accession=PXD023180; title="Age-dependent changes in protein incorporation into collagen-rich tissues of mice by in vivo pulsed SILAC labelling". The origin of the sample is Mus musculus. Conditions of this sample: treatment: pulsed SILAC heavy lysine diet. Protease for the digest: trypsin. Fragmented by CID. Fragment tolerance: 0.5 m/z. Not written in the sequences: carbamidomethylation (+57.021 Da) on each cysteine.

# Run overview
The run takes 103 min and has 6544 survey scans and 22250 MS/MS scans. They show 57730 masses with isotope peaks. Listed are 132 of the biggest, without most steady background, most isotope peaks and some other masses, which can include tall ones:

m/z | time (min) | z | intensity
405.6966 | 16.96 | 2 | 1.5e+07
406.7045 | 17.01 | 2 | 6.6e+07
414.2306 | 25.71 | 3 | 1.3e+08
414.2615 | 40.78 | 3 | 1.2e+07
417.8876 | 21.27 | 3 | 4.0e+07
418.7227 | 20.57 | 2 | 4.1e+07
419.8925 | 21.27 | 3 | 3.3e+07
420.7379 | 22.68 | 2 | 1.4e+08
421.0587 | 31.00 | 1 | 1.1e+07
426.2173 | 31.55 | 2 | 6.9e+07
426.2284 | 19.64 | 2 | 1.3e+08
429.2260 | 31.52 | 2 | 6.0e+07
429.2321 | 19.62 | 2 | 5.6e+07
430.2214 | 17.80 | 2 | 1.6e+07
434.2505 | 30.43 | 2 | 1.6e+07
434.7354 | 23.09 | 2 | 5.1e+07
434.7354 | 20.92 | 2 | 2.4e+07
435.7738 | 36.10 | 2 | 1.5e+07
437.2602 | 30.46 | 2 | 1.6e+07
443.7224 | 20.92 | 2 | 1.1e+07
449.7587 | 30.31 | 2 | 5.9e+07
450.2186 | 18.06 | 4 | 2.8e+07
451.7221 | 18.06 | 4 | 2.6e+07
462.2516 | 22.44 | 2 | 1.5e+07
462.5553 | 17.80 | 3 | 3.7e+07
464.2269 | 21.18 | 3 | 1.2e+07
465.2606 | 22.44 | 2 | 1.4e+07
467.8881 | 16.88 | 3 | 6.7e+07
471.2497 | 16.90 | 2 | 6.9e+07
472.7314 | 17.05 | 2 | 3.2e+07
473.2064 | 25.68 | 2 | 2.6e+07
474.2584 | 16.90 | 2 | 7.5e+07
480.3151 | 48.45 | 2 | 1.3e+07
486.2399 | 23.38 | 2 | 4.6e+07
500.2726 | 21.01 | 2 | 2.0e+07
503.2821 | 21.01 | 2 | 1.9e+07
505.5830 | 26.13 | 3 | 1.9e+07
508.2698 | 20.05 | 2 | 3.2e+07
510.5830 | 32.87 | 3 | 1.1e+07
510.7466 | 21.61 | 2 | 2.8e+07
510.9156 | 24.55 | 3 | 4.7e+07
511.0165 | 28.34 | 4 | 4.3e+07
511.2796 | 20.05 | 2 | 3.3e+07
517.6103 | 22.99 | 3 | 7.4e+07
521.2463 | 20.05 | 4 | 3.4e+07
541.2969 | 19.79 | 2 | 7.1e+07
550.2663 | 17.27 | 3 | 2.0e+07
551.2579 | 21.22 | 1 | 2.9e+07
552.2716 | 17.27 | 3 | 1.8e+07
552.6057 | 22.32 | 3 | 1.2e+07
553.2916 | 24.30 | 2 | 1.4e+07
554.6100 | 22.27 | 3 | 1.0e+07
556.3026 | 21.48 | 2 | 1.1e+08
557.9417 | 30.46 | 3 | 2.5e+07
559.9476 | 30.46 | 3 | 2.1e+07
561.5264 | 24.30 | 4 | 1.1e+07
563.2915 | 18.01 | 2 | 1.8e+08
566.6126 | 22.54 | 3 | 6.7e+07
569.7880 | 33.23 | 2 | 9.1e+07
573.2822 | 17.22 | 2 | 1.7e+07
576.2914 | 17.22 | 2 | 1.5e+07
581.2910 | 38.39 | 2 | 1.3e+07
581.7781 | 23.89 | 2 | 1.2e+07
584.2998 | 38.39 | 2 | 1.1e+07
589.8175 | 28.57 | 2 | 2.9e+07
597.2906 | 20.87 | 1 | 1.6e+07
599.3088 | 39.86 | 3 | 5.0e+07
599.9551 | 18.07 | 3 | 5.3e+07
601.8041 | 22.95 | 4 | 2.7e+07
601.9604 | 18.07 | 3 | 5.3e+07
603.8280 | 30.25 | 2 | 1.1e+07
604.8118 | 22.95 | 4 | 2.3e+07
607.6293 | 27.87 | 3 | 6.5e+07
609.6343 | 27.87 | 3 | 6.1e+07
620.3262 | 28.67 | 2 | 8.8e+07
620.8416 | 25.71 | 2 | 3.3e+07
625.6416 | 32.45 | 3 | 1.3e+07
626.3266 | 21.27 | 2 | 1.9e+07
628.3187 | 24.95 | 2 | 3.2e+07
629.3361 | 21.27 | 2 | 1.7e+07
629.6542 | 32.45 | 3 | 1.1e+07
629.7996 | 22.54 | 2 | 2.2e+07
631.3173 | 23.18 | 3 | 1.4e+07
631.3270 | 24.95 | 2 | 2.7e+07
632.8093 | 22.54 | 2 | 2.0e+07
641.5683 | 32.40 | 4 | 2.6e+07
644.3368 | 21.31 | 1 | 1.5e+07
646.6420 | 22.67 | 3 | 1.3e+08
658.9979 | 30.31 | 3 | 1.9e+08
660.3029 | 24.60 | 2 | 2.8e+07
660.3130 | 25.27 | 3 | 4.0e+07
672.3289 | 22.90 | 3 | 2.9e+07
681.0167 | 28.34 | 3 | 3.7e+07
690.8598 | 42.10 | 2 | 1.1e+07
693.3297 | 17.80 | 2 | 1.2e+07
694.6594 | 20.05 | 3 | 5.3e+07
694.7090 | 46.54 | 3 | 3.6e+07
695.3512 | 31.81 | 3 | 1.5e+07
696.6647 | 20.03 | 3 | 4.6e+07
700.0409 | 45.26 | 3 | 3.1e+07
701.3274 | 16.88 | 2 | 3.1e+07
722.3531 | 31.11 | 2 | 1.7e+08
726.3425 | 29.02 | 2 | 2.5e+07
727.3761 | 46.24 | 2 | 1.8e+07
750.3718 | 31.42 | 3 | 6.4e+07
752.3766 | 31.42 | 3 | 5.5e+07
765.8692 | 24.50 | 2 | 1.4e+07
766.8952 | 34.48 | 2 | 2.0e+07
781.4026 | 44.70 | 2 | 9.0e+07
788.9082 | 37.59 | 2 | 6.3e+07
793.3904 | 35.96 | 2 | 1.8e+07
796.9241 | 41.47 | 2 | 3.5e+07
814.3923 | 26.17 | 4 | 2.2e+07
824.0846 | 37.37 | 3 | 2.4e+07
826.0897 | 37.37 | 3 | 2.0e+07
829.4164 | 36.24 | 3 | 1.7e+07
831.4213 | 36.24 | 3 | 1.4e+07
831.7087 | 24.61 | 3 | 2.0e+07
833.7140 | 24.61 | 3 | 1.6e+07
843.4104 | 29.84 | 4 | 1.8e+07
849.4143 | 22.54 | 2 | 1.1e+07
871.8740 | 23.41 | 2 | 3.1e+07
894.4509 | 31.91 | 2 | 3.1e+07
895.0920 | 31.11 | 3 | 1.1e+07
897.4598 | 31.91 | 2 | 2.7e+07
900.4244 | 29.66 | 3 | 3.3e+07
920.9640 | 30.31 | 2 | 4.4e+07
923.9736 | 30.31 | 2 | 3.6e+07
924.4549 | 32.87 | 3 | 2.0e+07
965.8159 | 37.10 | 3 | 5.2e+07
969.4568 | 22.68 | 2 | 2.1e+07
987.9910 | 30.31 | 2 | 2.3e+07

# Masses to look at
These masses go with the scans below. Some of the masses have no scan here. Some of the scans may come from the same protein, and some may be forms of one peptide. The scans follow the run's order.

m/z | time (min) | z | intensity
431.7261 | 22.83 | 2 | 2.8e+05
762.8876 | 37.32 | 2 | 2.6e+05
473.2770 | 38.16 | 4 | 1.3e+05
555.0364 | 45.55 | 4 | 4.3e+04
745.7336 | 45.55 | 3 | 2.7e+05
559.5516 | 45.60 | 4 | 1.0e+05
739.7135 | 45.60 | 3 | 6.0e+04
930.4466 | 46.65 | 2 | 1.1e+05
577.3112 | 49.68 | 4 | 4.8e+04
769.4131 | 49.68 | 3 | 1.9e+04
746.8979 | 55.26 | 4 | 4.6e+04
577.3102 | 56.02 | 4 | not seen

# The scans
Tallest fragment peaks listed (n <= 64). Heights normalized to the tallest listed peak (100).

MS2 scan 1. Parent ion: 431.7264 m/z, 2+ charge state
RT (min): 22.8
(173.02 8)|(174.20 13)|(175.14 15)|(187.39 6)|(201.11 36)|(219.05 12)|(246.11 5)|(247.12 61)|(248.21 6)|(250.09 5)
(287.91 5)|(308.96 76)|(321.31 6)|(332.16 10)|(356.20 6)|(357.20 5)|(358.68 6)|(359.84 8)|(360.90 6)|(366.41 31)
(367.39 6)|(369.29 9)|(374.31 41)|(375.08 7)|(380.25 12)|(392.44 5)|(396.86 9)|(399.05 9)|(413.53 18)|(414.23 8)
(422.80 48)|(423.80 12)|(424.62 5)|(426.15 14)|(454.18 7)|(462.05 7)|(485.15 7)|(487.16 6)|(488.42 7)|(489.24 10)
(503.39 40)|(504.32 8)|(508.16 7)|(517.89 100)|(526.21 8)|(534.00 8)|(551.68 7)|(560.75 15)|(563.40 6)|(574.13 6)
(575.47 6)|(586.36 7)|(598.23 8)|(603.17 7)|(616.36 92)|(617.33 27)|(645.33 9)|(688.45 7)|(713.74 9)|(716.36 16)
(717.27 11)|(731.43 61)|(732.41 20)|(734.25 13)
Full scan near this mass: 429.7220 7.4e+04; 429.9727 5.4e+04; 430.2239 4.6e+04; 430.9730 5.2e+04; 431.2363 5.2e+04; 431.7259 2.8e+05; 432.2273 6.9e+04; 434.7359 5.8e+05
Explained peaks: [(374.31, "y3 +RAK"), (503.39, "y4 +E"), (616.36, "y5 +L"), (308.96, "y5++"), (731.43, "y6 +D"), (366.41, "y6++"), (247.12, "b2 +MD"), (489.24, "b4 +LE"), (645.33, "b5 +R"), (716.36, "b6 +A"), (356.20, "y3-H2O"), (219.05, "a2"), (332.16, "a3"), (422.80, "precursor-H2O++"), (504.32, "y4 iso1"), (617.33, "y5 iso1"), (732.41, "y6 iso1")]
Hits: {"MDLERAK": "99%"}
From: Myosin-4 (Myh4, Q5SX39) (or a close relative)

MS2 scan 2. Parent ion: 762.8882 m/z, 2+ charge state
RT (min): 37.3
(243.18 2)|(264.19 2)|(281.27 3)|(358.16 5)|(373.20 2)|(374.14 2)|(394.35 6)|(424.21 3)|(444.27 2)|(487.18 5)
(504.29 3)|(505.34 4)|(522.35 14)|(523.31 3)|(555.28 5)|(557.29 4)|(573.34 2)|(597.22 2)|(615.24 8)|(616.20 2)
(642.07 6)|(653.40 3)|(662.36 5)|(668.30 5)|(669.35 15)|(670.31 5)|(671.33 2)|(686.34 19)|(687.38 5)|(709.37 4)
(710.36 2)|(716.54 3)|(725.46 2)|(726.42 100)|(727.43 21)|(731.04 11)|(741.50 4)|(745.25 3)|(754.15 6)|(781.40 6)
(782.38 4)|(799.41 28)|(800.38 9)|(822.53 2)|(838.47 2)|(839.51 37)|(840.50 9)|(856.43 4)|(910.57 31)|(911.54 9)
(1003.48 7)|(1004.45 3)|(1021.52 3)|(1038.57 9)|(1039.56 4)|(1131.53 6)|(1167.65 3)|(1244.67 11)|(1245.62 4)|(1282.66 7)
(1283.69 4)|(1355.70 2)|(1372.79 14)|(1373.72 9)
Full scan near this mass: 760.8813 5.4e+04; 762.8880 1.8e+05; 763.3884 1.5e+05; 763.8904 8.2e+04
Explained peaks: [(281.27, "y2 +QK[Label:13C(6)]"), (394.35, "y3 +L"), (522.35, "y4 +Q"), (669.35, "y5 +M[Oxidation]"), (726.42, "y6 +G"), (839.51, "y7 +L"), (910.57, "y8 +A"), (1038.57, "y9 +Q"), (1167.65, "y10 +E"), (1282.66, "y11 +D"), (243.18, "b2 +IE"), (358.16, "b3 +D"), (487.18, "b4 +E"), (615.24, "b5 +Q"), (686.34, "b6 +A"), (799.41, "b7 +L"), (856.43, "b8 +G"), (1003.48, "b9 +M[Oxidation]"), (1131.53, "b10 +Q"), (1244.67, "b11 +L"), (1372.79, "b12 +Q"), (264.19, "y2-NH3"), (504.29, "y4-H2O"), (505.34, "y4-NH3"), (709.37, "y6-NH3"), (822.53, "y7-NH3"), (1021.52, "y9-NH3"), (597.22, "b5-H2O"), (668.30, "b6-H2O"), (781.40, "b7-H2O"), (838.47, "b8-H2O"), (1355.70, "b12-NH3"), (523.31, "y4 iso1"), (616.20, "b5 iso1"), (670.31, "y5 iso1"), (687.38, "b6 iso1"), (727.43, "y6 iso1"), (800.38, "b7 iso1"), (840.50, "y7 iso1"), (911.54, "y8 iso1"), (1004.45, "b9 iso1"), (1039.56, "y9 iso1"), (1245.62, "b11 iso1"), (1283.69, "y11 iso1"), (1373.72, "b12 iso1")]
Hits: {"IEDEQALGM[Oxidation]QLQK[Label:13C(6)]": "99%"}
From: Myosin-4 (Myh4, Q5SX39) (or a close relative)

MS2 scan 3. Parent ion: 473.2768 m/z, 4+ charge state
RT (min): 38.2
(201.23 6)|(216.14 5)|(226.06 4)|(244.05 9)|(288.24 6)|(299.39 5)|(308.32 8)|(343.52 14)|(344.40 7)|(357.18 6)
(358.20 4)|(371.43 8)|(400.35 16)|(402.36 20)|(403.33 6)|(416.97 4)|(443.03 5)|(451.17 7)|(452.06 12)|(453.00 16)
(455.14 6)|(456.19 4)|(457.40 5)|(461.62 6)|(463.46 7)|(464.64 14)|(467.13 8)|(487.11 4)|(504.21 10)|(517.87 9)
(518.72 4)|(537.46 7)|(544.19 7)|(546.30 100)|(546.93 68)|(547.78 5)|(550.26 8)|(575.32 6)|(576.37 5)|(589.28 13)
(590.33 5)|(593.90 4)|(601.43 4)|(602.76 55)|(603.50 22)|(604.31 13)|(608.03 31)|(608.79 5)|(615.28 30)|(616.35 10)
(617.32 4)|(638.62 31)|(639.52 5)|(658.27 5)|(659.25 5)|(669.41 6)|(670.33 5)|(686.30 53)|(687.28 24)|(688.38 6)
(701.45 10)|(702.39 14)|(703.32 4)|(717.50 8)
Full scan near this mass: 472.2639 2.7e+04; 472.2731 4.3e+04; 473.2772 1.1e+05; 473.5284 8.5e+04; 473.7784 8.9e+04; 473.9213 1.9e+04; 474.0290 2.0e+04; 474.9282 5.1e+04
Against scan 2, this peptide measures about 365.32 Da heavier. Shared peaks include scan 2's b4, b5 and b6.
Explained peaks: [(400.35, "y3 +K[Label:13C(6)]IK[Label:13C(6)]"), (517.87, "y8++"), (546.30, "y9++ +G"), (602.76, "y10++ +L"), (402.36, "y10+++"), (638.62, "y11++ +A"), (702.39, "y12++ +Q"), (550.26, "y14+++ +DE"), (487.11, "b4"), (615.28, "b5 +Q"), (686.30, "b6 +A"), (616.35, "b5 iso1"), (687.28, "b6 iso1")]
Hits: {"IEDEQALGMQLQK[Label:13C(6)]K[Label:13C(6)]IK[Label:13C(6)]": "99%"}
From: Myosin-4 (Myh4, Q5SX39) (or a close relative)

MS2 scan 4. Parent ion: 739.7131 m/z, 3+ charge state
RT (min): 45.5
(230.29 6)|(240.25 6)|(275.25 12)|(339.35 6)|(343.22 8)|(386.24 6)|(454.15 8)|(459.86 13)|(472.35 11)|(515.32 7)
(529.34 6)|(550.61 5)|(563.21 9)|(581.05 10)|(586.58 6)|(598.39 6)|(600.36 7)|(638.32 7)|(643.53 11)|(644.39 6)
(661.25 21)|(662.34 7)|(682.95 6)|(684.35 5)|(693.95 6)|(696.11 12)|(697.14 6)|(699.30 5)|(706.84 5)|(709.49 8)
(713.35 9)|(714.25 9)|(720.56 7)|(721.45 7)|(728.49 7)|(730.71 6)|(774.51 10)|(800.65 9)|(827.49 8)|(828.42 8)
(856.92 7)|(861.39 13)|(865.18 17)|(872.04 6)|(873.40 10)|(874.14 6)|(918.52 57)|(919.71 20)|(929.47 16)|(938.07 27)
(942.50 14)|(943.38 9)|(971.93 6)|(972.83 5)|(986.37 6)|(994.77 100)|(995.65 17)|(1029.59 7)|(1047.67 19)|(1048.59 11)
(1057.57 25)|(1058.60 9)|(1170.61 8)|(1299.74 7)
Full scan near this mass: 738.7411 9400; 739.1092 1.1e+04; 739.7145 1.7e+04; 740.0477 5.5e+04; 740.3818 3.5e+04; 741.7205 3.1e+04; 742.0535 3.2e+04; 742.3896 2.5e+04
Explained peaks: [(275.25, "y2 +KK"), (661.25, "y5 +EQE"), (774.51, "y6 +L"), (861.39, "y7 +S"), (918.52, "y8 +G"), (459.86, "y8++"), (1047.67, "y9 +E"), (581.05, "y10++ +L"), (638.32, "y11++ +D"), (696.11, "y12++ +D"), (873.40, "y15++ +QQV"), (938.07, "y16++ +E"), (994.77, "y17++ +L"), (230.29, "b2 +TK"), (343.22, "b3 +L"), (472.35, "b4 +E"), (600.36, "b5 +Q"), (728.49, "b6 +Q"), (827.49, "b7 +V"), (942.50, "b8 +D"), (1057.57, "b9 +D"), (529.34, "b9++"), (1170.61, "b10 +L"), (1299.74, "b11 +E"), (971.93, "b17++"), (386.24, "y3-H2O"), (800.65, "y14-H2O++"), (713.35, "b13-H2O++"), (662.34, "y5 iso1"), (919.71, "y8 iso1"), (943.38, "b8 iso1"), (1048.59, "y9 iso1")]
Hits: {"TKLEQQVDDLEGSLEQEKK": "99%"}
From: Myosin-4 (Myh4, Q5SX39) (or a close relative)

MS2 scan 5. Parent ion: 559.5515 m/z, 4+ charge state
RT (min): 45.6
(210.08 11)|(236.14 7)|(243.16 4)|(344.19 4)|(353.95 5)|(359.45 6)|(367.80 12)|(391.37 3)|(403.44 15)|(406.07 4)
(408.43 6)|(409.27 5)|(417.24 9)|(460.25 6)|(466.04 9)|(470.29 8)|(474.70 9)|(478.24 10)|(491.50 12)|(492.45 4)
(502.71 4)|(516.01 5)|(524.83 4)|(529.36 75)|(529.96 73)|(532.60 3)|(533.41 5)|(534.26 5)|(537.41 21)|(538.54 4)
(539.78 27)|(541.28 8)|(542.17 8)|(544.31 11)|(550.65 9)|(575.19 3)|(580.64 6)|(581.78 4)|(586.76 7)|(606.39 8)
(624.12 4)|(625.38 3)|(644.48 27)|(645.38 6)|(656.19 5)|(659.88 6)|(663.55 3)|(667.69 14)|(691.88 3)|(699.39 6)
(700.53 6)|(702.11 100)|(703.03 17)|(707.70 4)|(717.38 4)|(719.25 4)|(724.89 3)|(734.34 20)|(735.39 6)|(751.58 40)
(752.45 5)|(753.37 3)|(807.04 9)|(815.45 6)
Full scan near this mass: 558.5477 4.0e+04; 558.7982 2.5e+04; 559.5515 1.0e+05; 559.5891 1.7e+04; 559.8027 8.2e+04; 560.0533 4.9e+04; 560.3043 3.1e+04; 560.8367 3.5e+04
Explained peaks: [(544.31, "y4"), (529.96, "y9++"), (702.11, "y12++ +DDL"), (751.58, "y13++ +V"), (667.69, "y17+++"), (236.14, "b2 +TK[Label:13C(6)]"), (478.24, "b4 +LE"), (606.39, "b5 +Q"), (734.34, "b6 +Q"), (367.80, "b6++"), (417.24, "b7++ +V"), (474.70, "b8++ +D"), (460.25, "b4-H2O"), (644.48, "y11++ or b11-H2O++"), (735.39, "b6 iso1")]
Hits: {"TK[Label:13C(6)]LEQQVDDLEGSLEQEK[Label:13C(6)]K[Label:13C(6)]": "99%"}
From: Myosin-4 (Myh4, Q5SX39) (or a close relative)

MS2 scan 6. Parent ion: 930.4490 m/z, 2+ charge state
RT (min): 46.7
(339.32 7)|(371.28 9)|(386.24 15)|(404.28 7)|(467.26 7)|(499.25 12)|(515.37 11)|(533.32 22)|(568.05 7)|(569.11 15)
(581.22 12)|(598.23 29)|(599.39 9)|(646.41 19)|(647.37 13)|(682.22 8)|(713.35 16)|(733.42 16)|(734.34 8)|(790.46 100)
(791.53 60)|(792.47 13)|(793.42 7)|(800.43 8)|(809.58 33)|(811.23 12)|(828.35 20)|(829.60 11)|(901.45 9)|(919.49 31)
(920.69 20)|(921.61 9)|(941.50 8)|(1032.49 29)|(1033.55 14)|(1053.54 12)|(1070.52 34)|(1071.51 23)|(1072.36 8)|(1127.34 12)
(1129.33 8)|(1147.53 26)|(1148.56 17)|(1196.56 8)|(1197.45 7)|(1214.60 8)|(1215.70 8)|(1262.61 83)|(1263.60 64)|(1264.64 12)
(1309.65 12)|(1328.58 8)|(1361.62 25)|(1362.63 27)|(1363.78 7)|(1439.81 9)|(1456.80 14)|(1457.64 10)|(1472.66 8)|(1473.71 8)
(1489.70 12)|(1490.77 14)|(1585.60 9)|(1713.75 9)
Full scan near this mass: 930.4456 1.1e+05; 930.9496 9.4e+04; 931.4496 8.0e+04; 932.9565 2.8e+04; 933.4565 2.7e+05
Explained peaks: [(404.28, "y3 +QEK"), (533.32, "y4 +E"), (646.41, "y5 +L"), (733.42, "y6 +S"), (790.46, "y7 +G"), (919.49, "y8 +E"), (1032.49, "y9 +L"), (1147.53, "y10 +D"), (1262.61, "y11 +D"), (1361.62, "y12 +V"), (1489.70, "y13 +Q"), (809.58, "y14++ +Q"), (371.28, "b3 +LEQ"), (499.25, "b4 +Q"), (598.23, "b5 +V"), (713.35, "b6 +D"), (828.35, "b7 +D"), (941.50, "b8 +L"), (1070.52, "b9 +E"), (1214.60, "b11 +GS"), (1456.80, "b13 +LE"), (1713.75, "b15 +QE"), (386.24, "y3-H2O"), (515.37, "y4-H2O"), (901.45, "y8-H2O"), (1472.66, "y13-NH3"), (581.22, "b5-NH3"), (811.23, "b7-NH3"), (1053.54, "b9-NH3"), (1196.56, "b11-H2O"), (1309.65, "b12-H2O"), (800.43, "a7"), (599.39, "b5 iso1"), (734.34, "y6 iso1"), (791.53, "y7 iso1"), (920.69, "y8 iso1"), (1033.55, "y9 iso1"), (1071.51, "b9 iso1"), (1148.56, "y10 iso1"), (1215.70, "b11 iso1"), (1263.60, "y11 iso1"), (1362.63, "y12 iso1"), (1457.64, "b13 iso1"), (1473.71, "y13-NH3 iso1"), (1490.77, "y13 iso1")]
Hits: {"LEQQVDDLEGSLEQEK": "99%"}
From: Myosin-4 (Myh4, Q5SX39) (or a close relative)

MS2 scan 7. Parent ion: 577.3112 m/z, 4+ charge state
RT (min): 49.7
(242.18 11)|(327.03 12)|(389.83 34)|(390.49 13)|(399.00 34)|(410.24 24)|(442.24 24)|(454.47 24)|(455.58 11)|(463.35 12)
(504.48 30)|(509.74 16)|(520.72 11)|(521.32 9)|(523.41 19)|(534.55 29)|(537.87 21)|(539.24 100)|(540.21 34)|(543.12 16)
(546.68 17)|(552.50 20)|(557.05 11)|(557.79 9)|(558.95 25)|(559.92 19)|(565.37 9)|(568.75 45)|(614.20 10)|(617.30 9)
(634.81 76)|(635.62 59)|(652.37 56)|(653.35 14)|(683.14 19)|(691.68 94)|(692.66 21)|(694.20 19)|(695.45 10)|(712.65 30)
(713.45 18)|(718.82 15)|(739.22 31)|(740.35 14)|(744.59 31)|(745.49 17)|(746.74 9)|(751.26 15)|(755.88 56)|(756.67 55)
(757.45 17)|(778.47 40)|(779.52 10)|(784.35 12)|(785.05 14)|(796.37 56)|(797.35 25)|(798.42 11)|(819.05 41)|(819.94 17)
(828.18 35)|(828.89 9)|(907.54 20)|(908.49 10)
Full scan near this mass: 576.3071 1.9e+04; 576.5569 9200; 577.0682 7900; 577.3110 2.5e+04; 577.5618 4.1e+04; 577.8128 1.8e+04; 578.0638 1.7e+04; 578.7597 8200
Explained peaks: [(410.24, "y3 +QEK[Label:13C(6)]"), (539.24, "y4 +E"), (652.37, "y5 +L"), (739.22, "y6 +S"), (796.37, "y7 +G"), (463.35, "y8++ +E"), (691.68, "b12++"), (755.88, "b13++ +E"), (504.48, "b13+++"), (784.35, "b14++ +G"), (828.18, "b15++ +S"), (819.05, "b15-H2O++"), (634.81, "y11++ or b11++"), (540.21, "y4 iso1"), (653.35, "y5 iso1"), (740.35, "y6 iso1"), (797.35, "y7 iso1")]
Hits: {"AK[Label:13C(6)]TK[Label:13C(6)]LEQQVDDLEGSLEQEK[Label:13C(6)]": "99%"}
From: Myosin-4 (Myh4, Q5SX39) (or a close relative)

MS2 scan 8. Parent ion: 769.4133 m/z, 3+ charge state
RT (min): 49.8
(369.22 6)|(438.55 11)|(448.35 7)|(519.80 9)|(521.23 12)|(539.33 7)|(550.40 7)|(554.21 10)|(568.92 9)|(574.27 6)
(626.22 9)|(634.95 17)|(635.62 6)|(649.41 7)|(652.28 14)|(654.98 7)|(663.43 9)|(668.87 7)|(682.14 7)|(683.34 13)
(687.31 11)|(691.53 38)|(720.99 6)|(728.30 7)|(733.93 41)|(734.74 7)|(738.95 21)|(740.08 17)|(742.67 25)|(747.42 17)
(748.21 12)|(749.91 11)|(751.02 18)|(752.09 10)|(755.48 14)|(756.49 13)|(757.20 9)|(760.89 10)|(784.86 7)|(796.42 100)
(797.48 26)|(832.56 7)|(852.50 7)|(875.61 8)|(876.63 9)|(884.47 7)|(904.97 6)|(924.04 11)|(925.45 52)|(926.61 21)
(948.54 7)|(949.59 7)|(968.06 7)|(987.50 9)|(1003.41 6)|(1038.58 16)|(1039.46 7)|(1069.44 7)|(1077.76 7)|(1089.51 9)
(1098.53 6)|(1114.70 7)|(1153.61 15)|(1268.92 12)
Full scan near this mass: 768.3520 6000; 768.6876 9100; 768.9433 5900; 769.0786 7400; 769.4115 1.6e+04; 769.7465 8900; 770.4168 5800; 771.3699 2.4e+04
The same neutral mass as scan 7, at another charge and at about the same time. Recurring here: that scan's b12++, y4, y5 and y7.
Explained peaks: [(539.33, "y4"), (652.28, "y5 +L"), (796.42, "y7 +GS"), (925.45, "y8 +E"), (691.53, "b12++"), (884.47, "b16++"), (1077.76, "b19++ +EQE"), (521.23, "y4-H2O"), (875.61, "b16-H2O++"), (519.80, "b9++ or y9++"), (634.95, "y11++ or b11++"), (683.34, "b6 or b12-NH3++"), (1038.58, "y9 or b9"), (1153.61, "y10 or b10"), (797.48, "y7 iso1"), (926.61, "y8 iso1")]
Hits: {"AK[Label:13C(6)]TK[Label:13C(6)]LEQQVDDLEGSLEQEK[Label:13C(6)]": "99%"}
From: Myosin-4 (Myh4, Q5SX39) (or a close relative)

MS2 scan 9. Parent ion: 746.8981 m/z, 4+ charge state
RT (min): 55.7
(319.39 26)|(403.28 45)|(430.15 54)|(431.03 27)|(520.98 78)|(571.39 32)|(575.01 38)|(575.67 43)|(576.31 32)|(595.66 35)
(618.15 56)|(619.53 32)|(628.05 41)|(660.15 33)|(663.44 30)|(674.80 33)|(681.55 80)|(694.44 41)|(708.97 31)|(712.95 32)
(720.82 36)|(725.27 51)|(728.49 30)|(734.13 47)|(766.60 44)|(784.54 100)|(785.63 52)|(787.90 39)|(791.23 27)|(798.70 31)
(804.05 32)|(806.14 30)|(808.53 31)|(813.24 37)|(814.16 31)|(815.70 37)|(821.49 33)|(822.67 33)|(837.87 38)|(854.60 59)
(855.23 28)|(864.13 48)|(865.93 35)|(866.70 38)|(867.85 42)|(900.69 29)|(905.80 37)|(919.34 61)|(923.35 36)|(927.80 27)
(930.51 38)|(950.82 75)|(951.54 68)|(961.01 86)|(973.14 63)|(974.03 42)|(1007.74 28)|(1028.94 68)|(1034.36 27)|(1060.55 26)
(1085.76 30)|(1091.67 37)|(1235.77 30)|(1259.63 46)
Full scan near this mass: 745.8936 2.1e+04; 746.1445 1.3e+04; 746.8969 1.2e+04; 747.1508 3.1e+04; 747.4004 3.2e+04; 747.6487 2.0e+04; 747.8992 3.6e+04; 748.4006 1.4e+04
Explained peaks: [(681.55, "y6"), (815.70, "y7 +K[Label:13C(6)]"), (930.51, "y8 +D"), (1259.63, "y11 +AEE"), (808.53, "y14++ +DLQ"), (865.93, "y15++ +D"), (973.14, "y17++ +TL"), (804.05, "y21+++"), (319.39, "b3 +K[Label:13C(6)]AL"), (784.54, "b7"), (520.98, "b9++ +QQ"), (571.39, "b10++ +T"), (628.05, "b11++ +L"), (1085.76, "b19++"), (576.31, "b5 or b15+++"), (785.63, "b7 iso1")]
Hits: {"K[Label:13C(6)]ALQEAHQQTLDDLQAEEDK[Label:13C(6)]VNTLTK[Label:13C(6)]": "99%"}
From: Myosin-4 (Myh4, Q5SX39) (or a close relative)

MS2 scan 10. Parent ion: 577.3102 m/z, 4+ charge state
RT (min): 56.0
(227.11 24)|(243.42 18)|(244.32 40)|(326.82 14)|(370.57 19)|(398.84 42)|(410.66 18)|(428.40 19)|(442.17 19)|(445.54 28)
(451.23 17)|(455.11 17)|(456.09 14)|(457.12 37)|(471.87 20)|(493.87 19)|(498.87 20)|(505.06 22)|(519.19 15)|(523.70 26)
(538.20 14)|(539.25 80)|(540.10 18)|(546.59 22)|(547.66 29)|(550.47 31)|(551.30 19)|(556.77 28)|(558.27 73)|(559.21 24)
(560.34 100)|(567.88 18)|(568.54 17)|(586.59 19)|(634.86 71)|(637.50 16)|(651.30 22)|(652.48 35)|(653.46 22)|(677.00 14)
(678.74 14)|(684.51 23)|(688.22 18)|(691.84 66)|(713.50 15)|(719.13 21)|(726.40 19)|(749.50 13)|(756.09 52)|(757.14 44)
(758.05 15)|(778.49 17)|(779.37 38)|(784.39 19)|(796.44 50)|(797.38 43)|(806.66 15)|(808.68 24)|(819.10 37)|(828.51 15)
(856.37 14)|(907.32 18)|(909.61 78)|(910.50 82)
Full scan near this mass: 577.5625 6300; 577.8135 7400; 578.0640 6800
The same precursor as scan 7, but 6 min later. Recurring here: scan 7's b12++, b13++, b14++, y4, y5 and y7.
Explained peaks: [(539.25, "y4"), (652.48, "y5 +L"), (326.82, "y5++"), (796.44, "y7 +GS"), (398.84, "y7++"), (684.51, "y12++"), (691.84, "b12++"), (756.09, "b13++ +E"), (784.39, "b14++ +G"), (568.54, "b10-H2O++ or y10-H2O++"), (634.86, "y11++ or b11++"), (540.10, "y4 iso1")]
Hits: {"AK[Label:13C(6)]TK[Label:13C(6)]LEQQVDDLEGSLEQEK[Label:13C(6)]": "90%"}
From: Myosin-4 (Myh4, Q5SX39) (or a close relative)

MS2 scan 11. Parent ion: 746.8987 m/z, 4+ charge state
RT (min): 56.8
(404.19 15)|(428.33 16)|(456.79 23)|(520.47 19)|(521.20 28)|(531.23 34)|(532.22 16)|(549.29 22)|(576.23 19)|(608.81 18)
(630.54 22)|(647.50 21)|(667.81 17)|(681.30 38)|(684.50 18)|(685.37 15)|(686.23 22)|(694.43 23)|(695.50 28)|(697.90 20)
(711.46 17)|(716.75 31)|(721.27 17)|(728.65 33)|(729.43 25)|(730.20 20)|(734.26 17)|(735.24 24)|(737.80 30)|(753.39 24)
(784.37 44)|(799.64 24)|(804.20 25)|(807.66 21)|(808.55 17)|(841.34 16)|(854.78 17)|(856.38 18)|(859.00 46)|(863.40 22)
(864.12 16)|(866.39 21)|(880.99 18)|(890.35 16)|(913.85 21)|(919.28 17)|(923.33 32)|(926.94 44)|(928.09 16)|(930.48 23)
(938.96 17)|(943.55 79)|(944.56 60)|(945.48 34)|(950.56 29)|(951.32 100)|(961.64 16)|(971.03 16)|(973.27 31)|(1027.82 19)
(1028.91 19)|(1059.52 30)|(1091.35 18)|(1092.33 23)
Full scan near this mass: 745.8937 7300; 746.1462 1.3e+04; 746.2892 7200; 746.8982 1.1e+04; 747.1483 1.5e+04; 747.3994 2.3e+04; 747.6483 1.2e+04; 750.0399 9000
The same precursor as scan 9. Shared peaks include that scan's b7, y6, y8 and y17++.
Explained peaks: [(681.30, "y6"), (930.48, "y8 +DK[Label:13C(6)]"), (1059.52, "y9 +E"), (973.27, "y17++"), (576.23, "b5"), (647.50, "b6 +A"), (784.37, "b7 +H"), (863.40, "b15++"), (799.64, "b14++ or y14-H2O++")]
Hits: {"K[Label:13C(6)]ALQEAHQQTLDDLQAEEDK[Label:13C(6)]VNTLTK[Label:13C(6)]": "99%"}
From: Myosin-4 (Myh4, Q5SX39) (or a close relative)

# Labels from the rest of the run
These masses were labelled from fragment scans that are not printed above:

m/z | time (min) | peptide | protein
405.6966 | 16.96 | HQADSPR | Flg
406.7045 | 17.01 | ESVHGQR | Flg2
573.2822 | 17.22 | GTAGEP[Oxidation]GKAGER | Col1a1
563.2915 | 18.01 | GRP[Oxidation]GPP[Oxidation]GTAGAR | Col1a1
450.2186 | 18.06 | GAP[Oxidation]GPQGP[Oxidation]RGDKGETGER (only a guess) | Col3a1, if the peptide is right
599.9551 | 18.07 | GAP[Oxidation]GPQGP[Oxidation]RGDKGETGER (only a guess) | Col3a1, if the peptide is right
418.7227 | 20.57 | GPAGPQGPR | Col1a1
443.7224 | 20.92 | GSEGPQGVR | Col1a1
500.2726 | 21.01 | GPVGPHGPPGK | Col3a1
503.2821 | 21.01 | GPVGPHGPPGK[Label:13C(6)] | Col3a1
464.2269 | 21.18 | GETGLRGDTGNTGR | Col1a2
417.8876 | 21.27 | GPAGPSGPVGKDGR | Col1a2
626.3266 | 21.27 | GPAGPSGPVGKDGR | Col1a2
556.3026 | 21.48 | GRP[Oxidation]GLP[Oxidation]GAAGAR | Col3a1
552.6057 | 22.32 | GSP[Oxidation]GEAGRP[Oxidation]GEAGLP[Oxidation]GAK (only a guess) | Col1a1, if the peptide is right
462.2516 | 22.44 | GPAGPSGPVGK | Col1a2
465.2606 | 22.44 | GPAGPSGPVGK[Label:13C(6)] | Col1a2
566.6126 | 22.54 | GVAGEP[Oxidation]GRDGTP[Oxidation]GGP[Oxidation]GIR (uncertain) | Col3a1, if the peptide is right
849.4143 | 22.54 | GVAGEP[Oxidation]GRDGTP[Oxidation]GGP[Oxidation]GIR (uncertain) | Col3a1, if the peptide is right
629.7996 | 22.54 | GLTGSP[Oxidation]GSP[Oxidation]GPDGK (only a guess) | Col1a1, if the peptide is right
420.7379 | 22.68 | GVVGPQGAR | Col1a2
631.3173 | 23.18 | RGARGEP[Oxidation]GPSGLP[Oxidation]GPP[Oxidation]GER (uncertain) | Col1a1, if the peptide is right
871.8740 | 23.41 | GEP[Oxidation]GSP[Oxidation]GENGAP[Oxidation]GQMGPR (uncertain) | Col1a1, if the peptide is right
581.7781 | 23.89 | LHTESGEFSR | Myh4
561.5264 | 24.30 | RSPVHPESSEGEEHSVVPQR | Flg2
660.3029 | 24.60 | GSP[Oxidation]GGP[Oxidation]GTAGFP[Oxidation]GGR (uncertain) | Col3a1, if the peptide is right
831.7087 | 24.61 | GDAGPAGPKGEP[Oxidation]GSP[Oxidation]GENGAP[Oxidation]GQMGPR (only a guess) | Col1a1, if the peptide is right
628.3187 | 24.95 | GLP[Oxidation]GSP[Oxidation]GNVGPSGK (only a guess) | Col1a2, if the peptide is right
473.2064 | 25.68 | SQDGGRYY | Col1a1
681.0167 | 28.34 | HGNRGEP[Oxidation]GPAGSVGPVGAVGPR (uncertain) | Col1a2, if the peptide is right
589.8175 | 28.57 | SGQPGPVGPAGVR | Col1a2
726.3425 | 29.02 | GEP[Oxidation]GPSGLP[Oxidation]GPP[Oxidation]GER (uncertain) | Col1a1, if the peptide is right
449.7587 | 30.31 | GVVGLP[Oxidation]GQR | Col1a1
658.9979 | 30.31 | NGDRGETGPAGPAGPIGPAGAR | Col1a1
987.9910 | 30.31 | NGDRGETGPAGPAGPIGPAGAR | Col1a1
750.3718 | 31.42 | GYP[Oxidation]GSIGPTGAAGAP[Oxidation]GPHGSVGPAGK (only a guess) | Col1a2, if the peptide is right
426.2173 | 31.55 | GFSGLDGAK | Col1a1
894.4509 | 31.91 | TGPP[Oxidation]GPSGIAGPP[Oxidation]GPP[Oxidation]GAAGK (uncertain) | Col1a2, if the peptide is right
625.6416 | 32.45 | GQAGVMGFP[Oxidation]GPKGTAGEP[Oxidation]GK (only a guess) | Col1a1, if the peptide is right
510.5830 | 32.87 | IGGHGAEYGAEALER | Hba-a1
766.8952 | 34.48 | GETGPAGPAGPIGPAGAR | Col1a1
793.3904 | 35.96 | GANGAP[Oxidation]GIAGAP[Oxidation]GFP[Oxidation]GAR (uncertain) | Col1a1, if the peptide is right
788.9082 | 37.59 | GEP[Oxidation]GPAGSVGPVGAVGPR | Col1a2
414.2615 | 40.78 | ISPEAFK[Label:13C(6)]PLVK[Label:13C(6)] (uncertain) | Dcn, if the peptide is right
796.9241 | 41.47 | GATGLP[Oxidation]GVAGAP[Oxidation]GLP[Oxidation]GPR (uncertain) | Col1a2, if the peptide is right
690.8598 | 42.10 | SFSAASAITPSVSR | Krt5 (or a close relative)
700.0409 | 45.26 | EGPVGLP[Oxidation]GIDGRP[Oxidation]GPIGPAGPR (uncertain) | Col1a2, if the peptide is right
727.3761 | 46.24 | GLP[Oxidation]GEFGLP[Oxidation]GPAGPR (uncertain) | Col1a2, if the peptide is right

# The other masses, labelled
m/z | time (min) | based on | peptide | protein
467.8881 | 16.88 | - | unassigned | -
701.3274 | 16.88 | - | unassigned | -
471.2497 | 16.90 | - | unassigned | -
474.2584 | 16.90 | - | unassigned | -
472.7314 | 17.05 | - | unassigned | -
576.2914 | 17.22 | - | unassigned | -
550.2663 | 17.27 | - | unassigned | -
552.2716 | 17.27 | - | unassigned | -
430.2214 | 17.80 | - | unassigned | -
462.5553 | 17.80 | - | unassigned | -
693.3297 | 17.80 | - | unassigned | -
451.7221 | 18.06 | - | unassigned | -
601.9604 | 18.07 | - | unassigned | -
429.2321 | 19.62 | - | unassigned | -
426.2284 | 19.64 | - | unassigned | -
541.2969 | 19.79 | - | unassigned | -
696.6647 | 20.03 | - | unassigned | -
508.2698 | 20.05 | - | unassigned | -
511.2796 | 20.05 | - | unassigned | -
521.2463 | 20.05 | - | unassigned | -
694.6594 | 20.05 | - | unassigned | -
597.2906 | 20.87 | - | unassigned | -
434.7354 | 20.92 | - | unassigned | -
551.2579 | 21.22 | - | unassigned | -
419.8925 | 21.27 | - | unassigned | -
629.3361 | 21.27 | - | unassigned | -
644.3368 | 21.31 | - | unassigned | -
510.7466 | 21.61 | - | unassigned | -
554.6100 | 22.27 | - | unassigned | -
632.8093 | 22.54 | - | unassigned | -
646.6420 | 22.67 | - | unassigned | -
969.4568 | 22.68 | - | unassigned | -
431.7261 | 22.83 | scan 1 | MDLERAK | Myh4 (or a close relative)
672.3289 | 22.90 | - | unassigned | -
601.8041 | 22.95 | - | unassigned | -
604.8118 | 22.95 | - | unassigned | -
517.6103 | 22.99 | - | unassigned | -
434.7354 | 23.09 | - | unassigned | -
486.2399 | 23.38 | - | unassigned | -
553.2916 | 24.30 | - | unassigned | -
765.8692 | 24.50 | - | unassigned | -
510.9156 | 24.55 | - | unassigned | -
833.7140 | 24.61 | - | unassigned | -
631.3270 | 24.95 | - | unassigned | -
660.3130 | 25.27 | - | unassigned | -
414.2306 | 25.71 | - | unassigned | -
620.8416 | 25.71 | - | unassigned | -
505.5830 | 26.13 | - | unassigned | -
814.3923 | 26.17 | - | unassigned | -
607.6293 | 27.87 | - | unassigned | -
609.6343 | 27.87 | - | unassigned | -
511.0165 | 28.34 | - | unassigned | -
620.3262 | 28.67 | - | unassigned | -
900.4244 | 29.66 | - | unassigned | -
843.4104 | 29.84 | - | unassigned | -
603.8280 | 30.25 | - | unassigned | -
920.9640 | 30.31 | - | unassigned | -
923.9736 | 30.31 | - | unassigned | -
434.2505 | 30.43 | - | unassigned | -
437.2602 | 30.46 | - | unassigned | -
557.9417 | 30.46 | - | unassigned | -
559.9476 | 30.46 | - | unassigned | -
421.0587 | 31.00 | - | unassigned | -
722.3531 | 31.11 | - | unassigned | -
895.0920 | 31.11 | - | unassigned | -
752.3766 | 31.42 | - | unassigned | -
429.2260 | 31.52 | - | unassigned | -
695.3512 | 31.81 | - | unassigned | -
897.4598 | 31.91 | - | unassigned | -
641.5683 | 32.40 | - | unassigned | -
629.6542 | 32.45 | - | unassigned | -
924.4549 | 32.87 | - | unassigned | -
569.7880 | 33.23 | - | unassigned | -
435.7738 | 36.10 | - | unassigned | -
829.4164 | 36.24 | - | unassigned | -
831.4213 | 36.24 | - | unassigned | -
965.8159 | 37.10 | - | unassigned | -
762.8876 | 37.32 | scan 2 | IEDEQALGM[Oxidation]QLQK[Label:13C(6)] | Myh4 (or a close relative)
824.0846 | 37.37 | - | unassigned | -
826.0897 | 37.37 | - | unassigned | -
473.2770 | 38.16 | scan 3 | IEDEQALGMQLQK[Label:13C(6)]K[Label:13C(6)]IK[Label:13C(6)] | Myh4 (or a close relative)
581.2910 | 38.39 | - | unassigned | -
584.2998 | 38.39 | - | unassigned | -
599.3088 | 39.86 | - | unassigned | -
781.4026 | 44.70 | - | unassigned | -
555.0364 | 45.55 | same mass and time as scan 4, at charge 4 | TKLEQQVDDLEGSLEQEKK | Myh4 (or a close relative)
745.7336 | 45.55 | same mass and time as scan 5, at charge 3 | TK[Label:13C(6)]LEQQVDDLEGSLEQEK[Label:13C(6)]K[Label:13C(6)] | Myh4 (or a close relative)
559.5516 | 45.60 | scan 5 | TK[Label:13C(6)]LEQQVDDLEGSLEQEK[Label:13C(6)]K[Label:13C(6)] | Myh4 (or a close relative)
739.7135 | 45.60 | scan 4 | TKLEQQVDDLEGSLEQEKK | Myh4 (or a close relative)
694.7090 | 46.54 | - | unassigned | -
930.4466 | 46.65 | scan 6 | LEQQVDDLEGSLEQEK | Myh4 (or a close relative)
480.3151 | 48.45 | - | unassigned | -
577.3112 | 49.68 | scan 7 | AK[Label:13C(6)]TK[Label:13C(6)]LEQQVDDLEGSLEQEK[Label:13C(6)] | Myh4 (or a close relative)
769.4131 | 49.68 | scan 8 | AK[Label:13C(6)]TK[Label:13C(6)]LEQQVDDLEGSLEQEK[Label:13C(6)] | Myh4 (or a close relative)
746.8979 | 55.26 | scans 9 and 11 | K[Label:13C(6)]ALQEAHQQTLDDLQAEEDK[Label:13C(6)]VNTLTK[Label:13C(6)] | Myh4 (or a close relative)
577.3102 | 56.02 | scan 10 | AK[Label:13C(6)]TK[Label:13C(6)]LEQQVDDLEGSLEQEK[Label:13C(6)] | Myh4 (or a close relative)

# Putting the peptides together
- Scans 1, 2, 3, 4, 5, 6, 7, 8, 9, 10 and 11: 7 peptides of Myosin-4 (Myh4, Q5SX39). These scans cover residues 1001-1047, 1050-1056 and 1098-1113 of its 1939 residues. Each could also come from a close relative.